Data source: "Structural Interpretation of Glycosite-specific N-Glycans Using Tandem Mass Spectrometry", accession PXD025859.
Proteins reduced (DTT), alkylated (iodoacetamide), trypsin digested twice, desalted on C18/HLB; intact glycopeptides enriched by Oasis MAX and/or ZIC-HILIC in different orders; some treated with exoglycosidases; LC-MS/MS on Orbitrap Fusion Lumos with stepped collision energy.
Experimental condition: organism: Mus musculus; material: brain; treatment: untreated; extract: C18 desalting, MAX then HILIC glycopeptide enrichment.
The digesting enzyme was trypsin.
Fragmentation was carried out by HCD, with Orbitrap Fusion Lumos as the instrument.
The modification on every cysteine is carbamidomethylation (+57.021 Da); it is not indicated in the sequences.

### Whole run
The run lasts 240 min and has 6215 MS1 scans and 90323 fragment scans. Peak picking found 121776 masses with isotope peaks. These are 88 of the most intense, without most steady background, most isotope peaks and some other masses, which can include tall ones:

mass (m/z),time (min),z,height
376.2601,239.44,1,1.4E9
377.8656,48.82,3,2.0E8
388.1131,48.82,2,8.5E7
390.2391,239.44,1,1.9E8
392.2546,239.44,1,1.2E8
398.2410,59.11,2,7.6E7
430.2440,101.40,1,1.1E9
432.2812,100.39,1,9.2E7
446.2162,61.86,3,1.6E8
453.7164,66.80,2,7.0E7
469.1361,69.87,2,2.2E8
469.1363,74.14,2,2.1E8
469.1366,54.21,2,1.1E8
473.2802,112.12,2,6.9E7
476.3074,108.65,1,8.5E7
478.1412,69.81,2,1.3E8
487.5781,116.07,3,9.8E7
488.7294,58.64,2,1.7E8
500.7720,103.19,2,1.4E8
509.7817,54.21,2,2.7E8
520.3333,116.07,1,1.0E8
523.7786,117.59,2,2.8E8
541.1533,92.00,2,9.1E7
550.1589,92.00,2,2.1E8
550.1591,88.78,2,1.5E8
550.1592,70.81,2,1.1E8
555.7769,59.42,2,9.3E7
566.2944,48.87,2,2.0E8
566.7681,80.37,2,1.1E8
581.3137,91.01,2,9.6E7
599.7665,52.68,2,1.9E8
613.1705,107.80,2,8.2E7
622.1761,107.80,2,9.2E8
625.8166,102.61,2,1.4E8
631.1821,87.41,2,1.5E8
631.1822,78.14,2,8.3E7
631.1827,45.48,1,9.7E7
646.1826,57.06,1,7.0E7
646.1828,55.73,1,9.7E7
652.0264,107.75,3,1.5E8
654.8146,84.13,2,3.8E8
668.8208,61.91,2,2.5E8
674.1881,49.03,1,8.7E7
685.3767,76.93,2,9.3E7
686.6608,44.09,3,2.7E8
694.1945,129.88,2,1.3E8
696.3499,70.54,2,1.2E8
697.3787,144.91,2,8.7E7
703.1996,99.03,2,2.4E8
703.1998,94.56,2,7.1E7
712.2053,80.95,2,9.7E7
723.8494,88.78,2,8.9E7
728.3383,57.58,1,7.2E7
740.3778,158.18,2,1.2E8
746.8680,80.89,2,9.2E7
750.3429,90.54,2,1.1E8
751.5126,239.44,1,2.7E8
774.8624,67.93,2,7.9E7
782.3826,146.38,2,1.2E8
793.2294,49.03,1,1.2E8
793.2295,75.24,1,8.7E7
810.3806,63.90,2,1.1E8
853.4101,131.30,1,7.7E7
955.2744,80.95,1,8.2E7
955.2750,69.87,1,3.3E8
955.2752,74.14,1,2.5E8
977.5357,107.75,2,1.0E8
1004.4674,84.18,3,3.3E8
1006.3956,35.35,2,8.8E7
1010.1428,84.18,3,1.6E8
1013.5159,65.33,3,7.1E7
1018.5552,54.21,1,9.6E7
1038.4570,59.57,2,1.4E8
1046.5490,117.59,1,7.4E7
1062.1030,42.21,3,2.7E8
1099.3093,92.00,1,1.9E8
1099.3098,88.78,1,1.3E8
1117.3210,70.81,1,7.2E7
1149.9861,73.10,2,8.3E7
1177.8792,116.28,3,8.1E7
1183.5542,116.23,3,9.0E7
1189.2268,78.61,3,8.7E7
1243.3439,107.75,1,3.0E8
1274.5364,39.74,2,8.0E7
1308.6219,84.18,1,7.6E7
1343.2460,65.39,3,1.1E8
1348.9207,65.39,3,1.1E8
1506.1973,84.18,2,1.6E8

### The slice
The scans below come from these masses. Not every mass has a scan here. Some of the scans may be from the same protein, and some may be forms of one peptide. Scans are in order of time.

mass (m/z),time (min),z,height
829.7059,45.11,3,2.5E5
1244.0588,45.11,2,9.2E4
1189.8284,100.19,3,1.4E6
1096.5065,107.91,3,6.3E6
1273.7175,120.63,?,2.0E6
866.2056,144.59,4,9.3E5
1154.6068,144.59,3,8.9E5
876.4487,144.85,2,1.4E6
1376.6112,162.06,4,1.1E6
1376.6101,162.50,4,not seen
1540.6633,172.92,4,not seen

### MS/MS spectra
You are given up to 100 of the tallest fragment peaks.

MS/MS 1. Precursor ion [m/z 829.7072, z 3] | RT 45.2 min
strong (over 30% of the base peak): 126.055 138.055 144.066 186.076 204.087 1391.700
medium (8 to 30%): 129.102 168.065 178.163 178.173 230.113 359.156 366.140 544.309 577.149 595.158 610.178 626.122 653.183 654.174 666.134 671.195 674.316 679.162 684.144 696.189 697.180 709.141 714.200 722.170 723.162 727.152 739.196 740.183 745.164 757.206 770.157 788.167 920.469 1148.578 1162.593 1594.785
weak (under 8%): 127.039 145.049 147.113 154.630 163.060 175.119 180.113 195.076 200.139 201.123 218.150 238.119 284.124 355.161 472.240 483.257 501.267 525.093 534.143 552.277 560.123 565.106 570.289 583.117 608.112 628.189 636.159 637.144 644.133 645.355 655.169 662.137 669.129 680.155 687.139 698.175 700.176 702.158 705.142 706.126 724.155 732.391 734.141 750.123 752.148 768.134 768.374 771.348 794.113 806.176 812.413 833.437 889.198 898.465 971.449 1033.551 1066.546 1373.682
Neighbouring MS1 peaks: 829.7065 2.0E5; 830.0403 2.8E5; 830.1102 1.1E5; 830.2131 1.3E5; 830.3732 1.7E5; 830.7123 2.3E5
Ions assigned: 129.10 [y1-H2O]; 138.06 [ox HexNAc fragment]; 144.07 [ox HexNAc fragment]; 147.11 [y1]; 168.07 [ox HexNAc-2H2O]; 186.08 [ox HexNAc-H2O]; 201.12 [int LS]; 204.09 [ox HexNAc]; 230.11 [b2]; 359.16 [b3]; 366.14 [ox HexHexNAc]; 472.24 [b4]; 544.31 [y6]; 645.36 [y7]; 732.39 [y8]; 833.44 [y9]; 920.47 [y10]; 1033.55 [y11]; 1162.59 [y12]; 1391.70 [Y0]; 1594.79 [Y1]
Proposed peptides:
1. TQELSTSTPAAGTK + O-linked sugar of composition HexNAc3Hex3 (+1095.397 Da) (site open) | highly likely
From: Versican core protein (Vcan, Q62059)

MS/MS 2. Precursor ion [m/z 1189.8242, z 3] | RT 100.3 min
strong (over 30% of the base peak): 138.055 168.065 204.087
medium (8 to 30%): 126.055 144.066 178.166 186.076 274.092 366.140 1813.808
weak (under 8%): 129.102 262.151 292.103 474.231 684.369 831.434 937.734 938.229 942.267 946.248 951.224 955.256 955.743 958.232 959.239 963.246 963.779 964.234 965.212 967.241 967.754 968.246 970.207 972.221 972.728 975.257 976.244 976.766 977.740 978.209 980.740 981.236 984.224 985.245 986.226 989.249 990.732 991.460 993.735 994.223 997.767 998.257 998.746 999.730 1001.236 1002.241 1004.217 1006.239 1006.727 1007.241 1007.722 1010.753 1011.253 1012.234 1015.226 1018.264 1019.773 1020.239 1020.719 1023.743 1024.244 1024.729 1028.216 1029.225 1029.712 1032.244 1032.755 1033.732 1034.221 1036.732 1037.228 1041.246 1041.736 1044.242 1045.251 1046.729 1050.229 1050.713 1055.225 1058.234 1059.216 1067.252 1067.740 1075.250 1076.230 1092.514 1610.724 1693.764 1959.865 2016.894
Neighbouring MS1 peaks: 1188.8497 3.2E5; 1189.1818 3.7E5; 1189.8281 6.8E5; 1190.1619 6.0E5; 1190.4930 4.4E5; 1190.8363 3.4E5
Ions assigned: 138.06 [ox HexNAc fragment]; 144.07 [ox HexNAc fragment]; 168.07 [ox HexNAc-2H2O]; 186.08 [ox HexNAc-H2O]; 204.09 [ox HexNAc]; 262.15 [y2]; 366.14 [ox HexHexNAc]; 474.23 [y4]; 684.37 [y6]; 831.43 [y7]; 991.46 [y8]; 1092.51 [y9]; 1610.72 [Y0]; 1813.81 [Y1]; 1959.87 [Y1+Fuc]; 2016.89 [Y2]
Proposed peptides:
1. FENQTCFPLPDSR plus an N-glycan near 1956 Da; its composition is open, taking the precursor as the M+1 isotope peak | highly likely
From: Versican core protein (Vcan, Q62059)

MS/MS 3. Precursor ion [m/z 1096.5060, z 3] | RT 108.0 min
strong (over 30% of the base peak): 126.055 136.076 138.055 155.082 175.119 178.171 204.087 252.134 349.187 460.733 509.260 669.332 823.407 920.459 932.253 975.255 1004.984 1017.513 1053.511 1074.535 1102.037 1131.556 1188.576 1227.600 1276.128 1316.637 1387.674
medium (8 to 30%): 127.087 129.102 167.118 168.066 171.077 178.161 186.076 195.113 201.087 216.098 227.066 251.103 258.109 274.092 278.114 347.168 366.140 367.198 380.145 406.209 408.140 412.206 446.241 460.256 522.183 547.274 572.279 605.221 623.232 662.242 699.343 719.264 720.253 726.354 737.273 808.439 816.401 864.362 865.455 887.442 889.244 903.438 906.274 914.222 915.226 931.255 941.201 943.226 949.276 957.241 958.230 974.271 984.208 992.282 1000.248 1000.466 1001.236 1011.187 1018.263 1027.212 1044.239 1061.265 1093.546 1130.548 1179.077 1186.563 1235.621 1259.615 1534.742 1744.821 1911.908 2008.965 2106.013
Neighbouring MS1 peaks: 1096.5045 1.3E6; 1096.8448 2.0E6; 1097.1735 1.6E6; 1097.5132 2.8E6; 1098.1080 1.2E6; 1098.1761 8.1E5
Ions assigned: 127.09 [int GP-CO]; 136.08 [immonium Y]; 155.08 [int GP]; 167.12 [int PP-CO]; 175.12 [y1]; 195.11 [int PP]; 216.10 [int NT]; 227.07 [b2-H2O]; 252.13 [int GPP]; 278.11 [int YN]; 347.17 [y3]; 349.19 [int GPPP]; 380.15 [a3]; 406.21 [int PGPPG]; 408.14 [b3]; 412.21 [y9^2]; 446.24 [int PPPGP]; 460.26 [int PPPPA]; 460.73 [y10^2]; 509.26 [y11^2]; 522.18 [b4]; 572.28 [y6]; 605.22 [b5-H2O]; 623.23 [b5]; 662.24 [b6-H2O]; 669.33 [y7]; 719.26 [b7-H2O]; 720.25 [b7-NH3]; 726.35 [y8]; 737.27 [b7]; 823.41 [y9]; 903.44 [y10-NH3]; 920.46 [y10]; 1004.98 [y26^2]; 1017.51 [y11]; 1053.51 [y27^2]; 1074.54 [y12]; 1102.04 [y28^2]; 1130.55 [y29^2]; 1131.56 [y13]; 1179.08 [y30^2]; 1188.58 [y14]; 1227.60 [y31^2]; 1259.62 [y15]; 1276.13 [y32^2]; 1316.64 [y16]; 1387.67 [y17]; 1911.91 [y25]; 2008.97 [y26]; 2106.01 [y27]
Proposed peptides:
1. (+42.01)-SDYNTGGPPPGPPPPAGGGGGAAGAGGGPPPGPPGAGDR | almost certain
From: Far upstream element-binding protein 2 (Khsrp, Q3U0V1)

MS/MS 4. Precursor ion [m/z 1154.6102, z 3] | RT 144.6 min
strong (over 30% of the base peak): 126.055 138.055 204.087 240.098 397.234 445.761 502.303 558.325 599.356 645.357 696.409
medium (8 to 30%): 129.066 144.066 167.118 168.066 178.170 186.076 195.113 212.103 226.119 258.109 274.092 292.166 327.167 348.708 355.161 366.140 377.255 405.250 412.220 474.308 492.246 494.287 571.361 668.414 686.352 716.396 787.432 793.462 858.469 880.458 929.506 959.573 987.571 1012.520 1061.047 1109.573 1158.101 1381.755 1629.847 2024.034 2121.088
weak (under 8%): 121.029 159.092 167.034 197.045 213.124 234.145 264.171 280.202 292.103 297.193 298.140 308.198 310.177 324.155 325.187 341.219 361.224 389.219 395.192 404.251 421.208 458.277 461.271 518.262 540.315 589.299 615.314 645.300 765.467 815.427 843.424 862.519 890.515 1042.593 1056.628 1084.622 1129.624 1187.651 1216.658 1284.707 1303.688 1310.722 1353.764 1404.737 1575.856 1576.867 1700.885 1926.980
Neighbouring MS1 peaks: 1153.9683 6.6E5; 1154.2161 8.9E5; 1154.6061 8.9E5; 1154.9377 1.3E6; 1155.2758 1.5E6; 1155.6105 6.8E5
Ions assigned: 212.10 [int PGG]; 234.15 [y2]; 240.10 [b2-H2O]; 258.11 [b2]; 292.17 [int PPP]; 298.14 [int PEA]; 308.20 [int PPL]; 324.16 [int PPE]; 325.19 [int PGGL]; 327.17 [a3]; 355.16 [b3]; 389.22 [int PPPP]; 395.19 [int PPEA]; 404.25 [y4]; 405.25 [int PPPL]; 412.22 [int PGGLS]; 421.21 [int PPPE]; 461.27 [y5]; 492.25 [int PPPEA]; 502.30 [int PPPPL]; 518.26 [int PPPPE]; 540.32 [y6-H2O]; 558.33 [y6]; 589.30 [int PPPPEA]; 599.36 [int PPPPPL]; 615.31 [int PPPPPE]; 645.36 [y7]; 716.40 [y8]; 787.43 [y9]; 815.43 [y18^2]; 858.47 [y10]; 929.51 [y11]; 1012.52 [y22^2]; 1042.59 [y12]; 1061.05 [y23^2]; 1109.57 [y24^2]; 1129.62 [y13]; 1158.10 [y25^2]; 1216.66 [y14]; 1303.69 [y15]; 1404.74 [y16]; 1629.85 [y18]; 1700.89 [y19]; 1926.98 [y21]; 2024.03 [y22]; 2121.09 [y23]
Proposed peptides:
1. (+42.01)-SQPPPPPPLPPPPPPPEAPQTSSSLAAAASPGGLSK | almost certain
From: Deubiquitinating protein VCPIP1 (Vcpip1, Q8CDG3)

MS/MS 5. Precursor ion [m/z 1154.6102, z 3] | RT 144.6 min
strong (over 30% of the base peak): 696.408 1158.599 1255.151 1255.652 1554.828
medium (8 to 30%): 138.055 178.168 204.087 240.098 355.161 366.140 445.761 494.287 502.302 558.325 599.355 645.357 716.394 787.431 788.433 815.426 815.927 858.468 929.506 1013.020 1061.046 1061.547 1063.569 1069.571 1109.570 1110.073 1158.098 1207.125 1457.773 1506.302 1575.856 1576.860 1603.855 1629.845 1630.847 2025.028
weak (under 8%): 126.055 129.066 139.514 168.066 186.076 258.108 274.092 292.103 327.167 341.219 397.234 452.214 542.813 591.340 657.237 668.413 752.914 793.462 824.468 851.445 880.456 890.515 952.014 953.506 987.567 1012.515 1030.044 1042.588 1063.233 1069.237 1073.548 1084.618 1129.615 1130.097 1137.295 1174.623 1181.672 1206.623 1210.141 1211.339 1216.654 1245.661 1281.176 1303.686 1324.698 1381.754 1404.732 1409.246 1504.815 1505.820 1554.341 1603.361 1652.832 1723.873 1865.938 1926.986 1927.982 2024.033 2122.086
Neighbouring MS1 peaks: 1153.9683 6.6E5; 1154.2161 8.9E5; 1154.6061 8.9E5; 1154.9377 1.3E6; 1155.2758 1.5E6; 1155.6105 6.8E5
Same precursor as scan 4 and at about the same time. Recurring here: scan 4's y18, y18^2, y21, y22, y22^2, y23^2, y24^2 and y25^2.
Ions assigned: 240.10 [b2-H2O]; 258.11 [b2]; 327.17 [a3]; 355.16 [b3]; 452.21 [b4]; 502.30 [int PPPPL]; 558.33 [y6]; 599.36 [int PPPPPL]; 645.36 [y7]; 716.39 [y8]; 787.43 [y9]; 815.43 [y18^2]; 815.93 [y18^2 iso1]; 858.47 [y10]; 929.51 [y11]; 953.51 [b9]; 1012.52 [y22^2]; 1013.02 [y22^2 iso1]; 1042.59 [y12]; 1061.05 [y23^2]; 1061.55 [y23^2 iso1]; 1109.57 [y24^2]; 1110.07 [y24^2 iso1]; 1129.62 [y13]; 1158.10 [y25^2]; 1158.60 [y25^2 iso1]; 1206.62 [y26^2]; 1216.65 [y14]; 1255.15 [y27^2]; 1303.69 [y15]; 1324.70 [b13-NH3]; 1404.73 [y16]; 1629.85 [y18]; 1630.85 [y18 iso1]; 1926.99 [y21]; 1927.98 [y21 iso1]; 2024.03 [y22]; 2025.03 [y22 iso1]
Proposed peptides:
1. (+42.01)-SQPPPPPPLPPPPPPPEAPQTSSSLAAAASPGGLSK | almost certain
From: Deubiquitinating protein VCPIP1 (Vcpip1, Q8CDG3)

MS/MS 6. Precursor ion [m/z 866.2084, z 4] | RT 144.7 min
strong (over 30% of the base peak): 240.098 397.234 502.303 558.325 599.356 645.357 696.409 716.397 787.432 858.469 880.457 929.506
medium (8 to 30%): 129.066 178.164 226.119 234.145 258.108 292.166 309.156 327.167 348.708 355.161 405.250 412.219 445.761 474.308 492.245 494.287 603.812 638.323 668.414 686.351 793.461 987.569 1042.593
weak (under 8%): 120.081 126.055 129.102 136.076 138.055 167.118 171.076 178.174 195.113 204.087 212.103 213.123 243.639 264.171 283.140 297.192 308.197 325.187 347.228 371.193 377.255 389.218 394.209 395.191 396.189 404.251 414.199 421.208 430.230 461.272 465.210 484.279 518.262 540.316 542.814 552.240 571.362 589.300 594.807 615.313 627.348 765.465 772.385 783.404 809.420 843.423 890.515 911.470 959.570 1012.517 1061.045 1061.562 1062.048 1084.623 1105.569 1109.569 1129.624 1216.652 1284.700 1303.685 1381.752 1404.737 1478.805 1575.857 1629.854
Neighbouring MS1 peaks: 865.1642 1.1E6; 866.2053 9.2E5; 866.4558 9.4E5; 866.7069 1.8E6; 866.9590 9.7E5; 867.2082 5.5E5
The same neutral mass as scan 4, in a different charge state and at about the same time. Shared peaks include that scan's y13, y14, y15, y16, y18, y22^2, y23^2 and y24^2.
Ions assigned: 129.10 [y1-H2O]; 212.10 [int PGG]; 234.15 [y2]; 240.10 [b2-H2O]; 258.11 [b2]; 292.17 [int PPP]; 308.20 [int PPL]; 325.19 [int PGGL]; 327.17 [a3]; 347.23 [y3]; 355.16 [b3]; 389.22 [int PPPP]; 395.19 [int PPEA]; 404.25 [y4]; 405.25 [int PPPL]; 412.22 [int PGGLS]; 414.20 [int PQTS]; 421.21 [int PPPE]; 461.27 [y5]; 492.25 [int PPPEA]; 502.30 [int PPPPL]; 518.26 [int PPPPE]; 540.32 [y6-H2O]; 558.33 [y6]; 589.30 [int PPPPEA]; 599.36 [int PPPPPL]; 615.31 [int PPPPPE]; 627.35 [y7-H2O]; 645.36 [y7]; 716.40 [y8]; 787.43 [y9]; 858.47 [y10]; 929.51 [y11]; 1012.52 [y22^2]; 1042.59 [y12]; 1061.05 [y23^2]; 1109.57 [y24^2]; 1129.62 [y13]; 1216.65 [y14]; 1303.69 [y15]; 1404.74 [y16]; 1629.85 [y18]
Proposed peptides:
1. (+42.01)-SQPPPPPPLPPPPPPPEAPQTSSSLAAAASPGGLSK | almost certain
From: Deubiquitinating protein VCPIP1 (Vcpip1, Q8CDG3)

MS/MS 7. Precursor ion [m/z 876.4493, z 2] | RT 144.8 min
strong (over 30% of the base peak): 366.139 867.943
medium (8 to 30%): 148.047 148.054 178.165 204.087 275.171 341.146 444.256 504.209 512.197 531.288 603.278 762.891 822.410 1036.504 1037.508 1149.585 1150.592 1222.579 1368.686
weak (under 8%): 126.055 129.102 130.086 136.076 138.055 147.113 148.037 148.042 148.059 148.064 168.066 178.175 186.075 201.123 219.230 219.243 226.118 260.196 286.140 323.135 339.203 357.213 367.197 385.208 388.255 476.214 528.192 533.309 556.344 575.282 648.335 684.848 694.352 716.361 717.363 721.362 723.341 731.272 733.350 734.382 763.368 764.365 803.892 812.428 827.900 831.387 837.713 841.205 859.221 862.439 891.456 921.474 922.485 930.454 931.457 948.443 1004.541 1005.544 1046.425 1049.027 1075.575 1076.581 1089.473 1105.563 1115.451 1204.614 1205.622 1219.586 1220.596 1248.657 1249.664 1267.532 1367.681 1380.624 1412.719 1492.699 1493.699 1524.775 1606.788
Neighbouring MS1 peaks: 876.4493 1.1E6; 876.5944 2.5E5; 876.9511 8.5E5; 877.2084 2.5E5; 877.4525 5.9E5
Ions assigned: 129.10 [y1-H2O]; 130.09 [y1-NH3]; 136.08 [immonium Y]; 147.11 [y1]; 201.12 [a2]; 260.20 [y2]; 286.14 [b3]; 357.21 [a4]; 367.20 [b4-H2O]; 385.21 [b4]; 533.31 [y4]; 648.34 [y5]; 763.37 [y6]; 867.94 [precursor-NH3^2]; 891.46 [y7]; 1004.54 [y8]; 1075.58 [y9]; 1076.58 [y9 iso1]; 1204.61 [y10]; 1219.59 [b11]; 1367.68 [y11]; 1492.70 [b13]
Proposed peptides:
1. EVGVYEALKDDSWLK | more likely than not
2. EVGVYEAIKDDSWLK | less likely
The sequence fits with Ile and with Leu.
From: Malate dehydrogenase, cytoplasmic (Mdh1, P14152)

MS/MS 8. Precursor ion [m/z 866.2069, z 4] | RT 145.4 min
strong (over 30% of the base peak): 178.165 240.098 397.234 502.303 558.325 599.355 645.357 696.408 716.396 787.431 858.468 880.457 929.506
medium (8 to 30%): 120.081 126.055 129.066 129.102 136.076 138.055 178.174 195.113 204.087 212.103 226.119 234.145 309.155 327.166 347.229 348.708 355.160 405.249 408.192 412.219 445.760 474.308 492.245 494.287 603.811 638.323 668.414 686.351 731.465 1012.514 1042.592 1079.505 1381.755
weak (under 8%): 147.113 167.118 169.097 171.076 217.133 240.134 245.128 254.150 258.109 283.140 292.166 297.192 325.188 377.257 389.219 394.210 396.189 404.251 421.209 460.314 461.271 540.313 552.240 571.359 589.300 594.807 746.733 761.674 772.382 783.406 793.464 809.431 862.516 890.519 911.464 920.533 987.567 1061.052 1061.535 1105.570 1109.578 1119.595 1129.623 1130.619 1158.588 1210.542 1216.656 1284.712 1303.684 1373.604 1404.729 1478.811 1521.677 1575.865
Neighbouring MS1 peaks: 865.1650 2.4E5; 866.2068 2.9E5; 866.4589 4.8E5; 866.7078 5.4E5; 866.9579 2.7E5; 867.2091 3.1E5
The same precursor as scan 6. Recurring here: scan 6's y12, y13, y14, y15, y16, y22^2, y23^2 and y24^2.
Ions assigned: 129.10 [y1-H2O]; 147.11 [y1]; 212.10 [int PGG]; 234.15 [y2]; 240.10 [b2-H2O]; 258.11 [b2]; 292.17 [int PPP]; 325.19 [int PGGL]; 327.17 [a3]; 347.23 [y3]; 355.16 [b3]; 389.22 [int PPPP]; 404.25 [y4]; 405.25 [int PPPL]; 412.22 [int PGGLS]; 421.21 [int PPPE]; 461.27 [y5]; 492.25 [int PPPEA]; 502.30 [int PPPPL]; 540.31 [y6-H2O]; 558.33 [y6]; 589.30 [int PPPPEA]; 599.36 [int PPPPPL]; 645.36 [y7]; 716.40 [y8]; 787.43 [y9]; 858.47 [y10]; 929.51 [y11]; 1012.51 [y22^2]; 1042.59 [y12]; 1061.05 [y23^2]; 1109.58 [y24^2]; 1129.62 [y13]; 1130.62 [y13 iso1]; 1216.66 [y14]; 1303.68 [y15]; 1404.73 [y16]
Proposed peptides:
1. (+42.01)-SQPPPPPPLPPPPPPPEAPQTSSSLAAAASPGGLSK | almost certain
From: Deubiquitinating protein VCPIP1 (Vcpip1, Q8CDG3)

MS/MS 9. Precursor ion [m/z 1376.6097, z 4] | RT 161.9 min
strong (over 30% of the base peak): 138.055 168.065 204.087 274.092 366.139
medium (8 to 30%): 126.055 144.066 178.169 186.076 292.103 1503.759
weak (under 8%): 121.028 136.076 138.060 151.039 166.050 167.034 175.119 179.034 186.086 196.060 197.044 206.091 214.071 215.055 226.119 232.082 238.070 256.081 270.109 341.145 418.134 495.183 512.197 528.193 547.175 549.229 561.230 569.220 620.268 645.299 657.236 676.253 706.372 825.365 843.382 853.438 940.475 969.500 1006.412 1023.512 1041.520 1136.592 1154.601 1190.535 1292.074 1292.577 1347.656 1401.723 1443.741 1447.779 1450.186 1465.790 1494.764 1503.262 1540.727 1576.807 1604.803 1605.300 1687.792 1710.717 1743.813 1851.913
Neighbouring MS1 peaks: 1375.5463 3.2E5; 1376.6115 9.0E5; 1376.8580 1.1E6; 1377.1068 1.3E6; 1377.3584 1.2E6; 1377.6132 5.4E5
Ions assigned: 136.08 [immonium Y]; 138.06 [ox HexNAc fragment]; 144.07 [ox HexNAc fragment]; 168.07 [ox HexNAc-2H2O]; 175.12 [y1]; 186.08 [ox HexNAc-H2O]; 204.09 [ox HexNAc]; 274.09 [ox NeuAc-H2O]; 292.10 [ox NeuAc]; 366.14 [ox HexHexNAc]; 512.20 [ox HexHexNAcFuc]; 528.19 [ox Hex2HexNAc]; 657.24 [ox HexHexNAcNeuAc]; 706.37 [b6]; 853.44 [b7]; 940.48 [b8]; 1023.51 [b9-H2O]; 1041.52 [b9]; 1136.59 [b10-H2O]; 1154.60 [b10]; 1401.72 [Y0^2]; 1447.78 [b13-H2O]; 1465.79 [b13]; 1503.26 [Y1^2]; 1503.76 [Y1^2 iso1]; 1604.80 [Y2^2]; 1605.30 [Y2^2 iso1]
Proposed peptides:
1. VVLPCHFSTLPTLPPNYNTSEFLR, glycosylated (about 2700 Da of glycan, composition uncertain), taking the precursor as the M+1 isotope peak | highly likely
From: Versican core protein (Vcan, Q62059)

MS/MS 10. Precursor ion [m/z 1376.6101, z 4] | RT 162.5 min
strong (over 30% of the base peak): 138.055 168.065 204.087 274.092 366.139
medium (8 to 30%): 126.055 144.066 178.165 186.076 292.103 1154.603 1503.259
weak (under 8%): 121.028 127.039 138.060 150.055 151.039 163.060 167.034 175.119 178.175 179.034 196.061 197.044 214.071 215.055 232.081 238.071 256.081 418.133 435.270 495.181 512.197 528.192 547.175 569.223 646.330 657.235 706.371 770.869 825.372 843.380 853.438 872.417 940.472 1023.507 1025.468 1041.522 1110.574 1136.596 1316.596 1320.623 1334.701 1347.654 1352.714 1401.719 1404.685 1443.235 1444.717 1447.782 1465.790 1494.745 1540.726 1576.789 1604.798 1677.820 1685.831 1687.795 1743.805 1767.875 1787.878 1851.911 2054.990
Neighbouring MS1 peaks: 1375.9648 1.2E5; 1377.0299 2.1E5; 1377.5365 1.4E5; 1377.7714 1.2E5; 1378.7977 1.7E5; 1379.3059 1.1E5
Ions assigned: 138.06 [ox HexNAc fragment]; 144.07 [ox HexNAc fragment]; 168.07 [ox HexNAc-2H2O]; 175.12 [y1]; 186.08 [ox HexNAc-H2O]; 204.09 [ox HexNAc]; 274.09 [ox NeuAc-H2O]; 292.10 [ox NeuAc]; 366.14 [ox HexHexNAc]; 435.27 [y3]; 512.20 [ox HexHexNAcFuc]; 528.19 [ox Hex2HexNAc]; 657.24 [ox HexHexNAcNeuAc]; 706.37 [b6]; 853.44 [b7]; 940.47 [b8]; 1023.51 [b9-H2O]; 1041.52 [b9]; 1136.60 [b10-H2O]; 1154.60 [b10]; 1320.62 [y11-NH3]; 1334.70 [b12-H2O]; 1352.71 [b12]; 1401.72 [Y0^2]; 1447.78 [b13-H2O]; 1465.79 [b13]; 1503.26 [Y1^2]; 1604.80 [Y2^2]; 1677.82 [Y2+Fuc^2]; 1685.83 [Y3^2]
Proposed peptides:
1. VVLPCHFSTLPTLPPNYNTSEFLR carrying about 2700 Da of N-glycan of unsettled composition, taking the precursor as the M+1 isotope peak | highly likely
From: Versican core protein (Vcan, Q62059)

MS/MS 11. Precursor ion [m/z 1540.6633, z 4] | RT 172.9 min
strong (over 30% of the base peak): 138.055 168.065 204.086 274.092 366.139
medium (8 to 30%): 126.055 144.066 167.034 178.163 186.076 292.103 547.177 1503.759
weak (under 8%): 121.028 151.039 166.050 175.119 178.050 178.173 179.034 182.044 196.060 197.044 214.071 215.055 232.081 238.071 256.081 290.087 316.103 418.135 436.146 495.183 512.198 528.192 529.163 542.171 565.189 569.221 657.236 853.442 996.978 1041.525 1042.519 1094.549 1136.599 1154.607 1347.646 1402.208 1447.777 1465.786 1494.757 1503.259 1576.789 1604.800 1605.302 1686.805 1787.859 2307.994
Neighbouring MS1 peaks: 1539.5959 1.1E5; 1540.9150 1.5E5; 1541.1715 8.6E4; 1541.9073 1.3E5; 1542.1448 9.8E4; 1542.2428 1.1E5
Ions assigned: 138.06 [ox HexNAc fragment]; 144.07 [ox HexNAc fragment]; 168.07 [ox HexNAc-2H2O]; 175.12 [y1]; 186.08 [ox HexNAc-H2O]; 204.09 [ox HexNAc]; 274.09 [ox NeuAc-H2O]; 292.10 [ox NeuAc]; 366.14 [ox HexHexNAc]; 512.20 [ox HexHexNAcFuc]; 528.19 [ox Hex2HexNAc]; 657.24 [ox HexHexNAcNeuAc]; 853.44 [b7]; 1041.53 [b9]; 1042.52 [b9 iso1]; 1136.60 [b10-H2O]; 1154.61 [b10]; 1447.78 [b13-H2O]; 1465.79 [b13]; 1503.26 [Y1^2]; 1503.76 [Y1^2 iso1]; 1604.80 [Y2^2]; 1605.30 [Y2^2 iso1]
Proposed peptides:
1. VVLPCHFSTLPTLPPNYNTSEFLR carrying about 3356 Da of N-glycan of unsettled composition, taking the precursor as the M+1 isotope peak | highly likely
From: Versican core protein (Vcan, Q62059)

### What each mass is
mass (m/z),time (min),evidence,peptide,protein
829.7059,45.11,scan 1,TQELSTSTPAAGTK + O-linked sugar of composition HexNAc3Hex3 (+1095.397 Da) (site open),Vcan
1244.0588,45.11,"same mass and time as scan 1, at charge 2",TQELSTSTPAAGTK with O-linked sugar of composition HexNAc3Hex3 (+1095.397 Da); the site is not settled,Vcan
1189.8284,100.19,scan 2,"FENQTCFPLPDSR with an N-glycan of about 1956 Da, composition not settled, taking the precursor as the M+1 isotope peak",Vcan
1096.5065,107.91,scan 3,(+42.01)-SDYNTGGPPPGPPPPAGGGGGAAGAGGGPPPGPPGAGDR,Khsrp
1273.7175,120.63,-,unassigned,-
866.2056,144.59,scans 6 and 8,(+42.01)-SQPPPPPPLPPPPPPPEAPQTSSSLAAAASPGGLSK,Vcpip1
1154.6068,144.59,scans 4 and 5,(+42.01)-SQPPPPPPLPPPPPPPEAPQTSSSLAAAASPGGLSK,Vcpip1
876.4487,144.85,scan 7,EVGVYEALKDDSWLK (I or L uncertain),Mdh1
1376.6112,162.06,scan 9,"VVLPCHFSTLPTLPPNYNTSEFLR carrying about 2700 Da of N-glycan of unsettled composition, taking the precursor as the M+1 isotope peak",Vcan
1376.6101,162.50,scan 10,"VVLPCHFSTLPTLPPNYNTSEFLR plus an N-glycan near 2700 Da; its composition is open, taking the precursor as the M+1 isotope peak",Vcan
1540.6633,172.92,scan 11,"VVLPCHFSTLPTLPPNYNTSEFLR, glycosylated (about 3356 Da of glycan, composition uncertain), taking the precursor as the M+1 isotope peak",Vcan

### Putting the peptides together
- Scans 1, 2, 9, 10 and 11: 3 peptides of Versican core protein (Vcan, Q62059). These scans cover residues 40-63, 328-340 and 1277-1290 of its 3357 residues.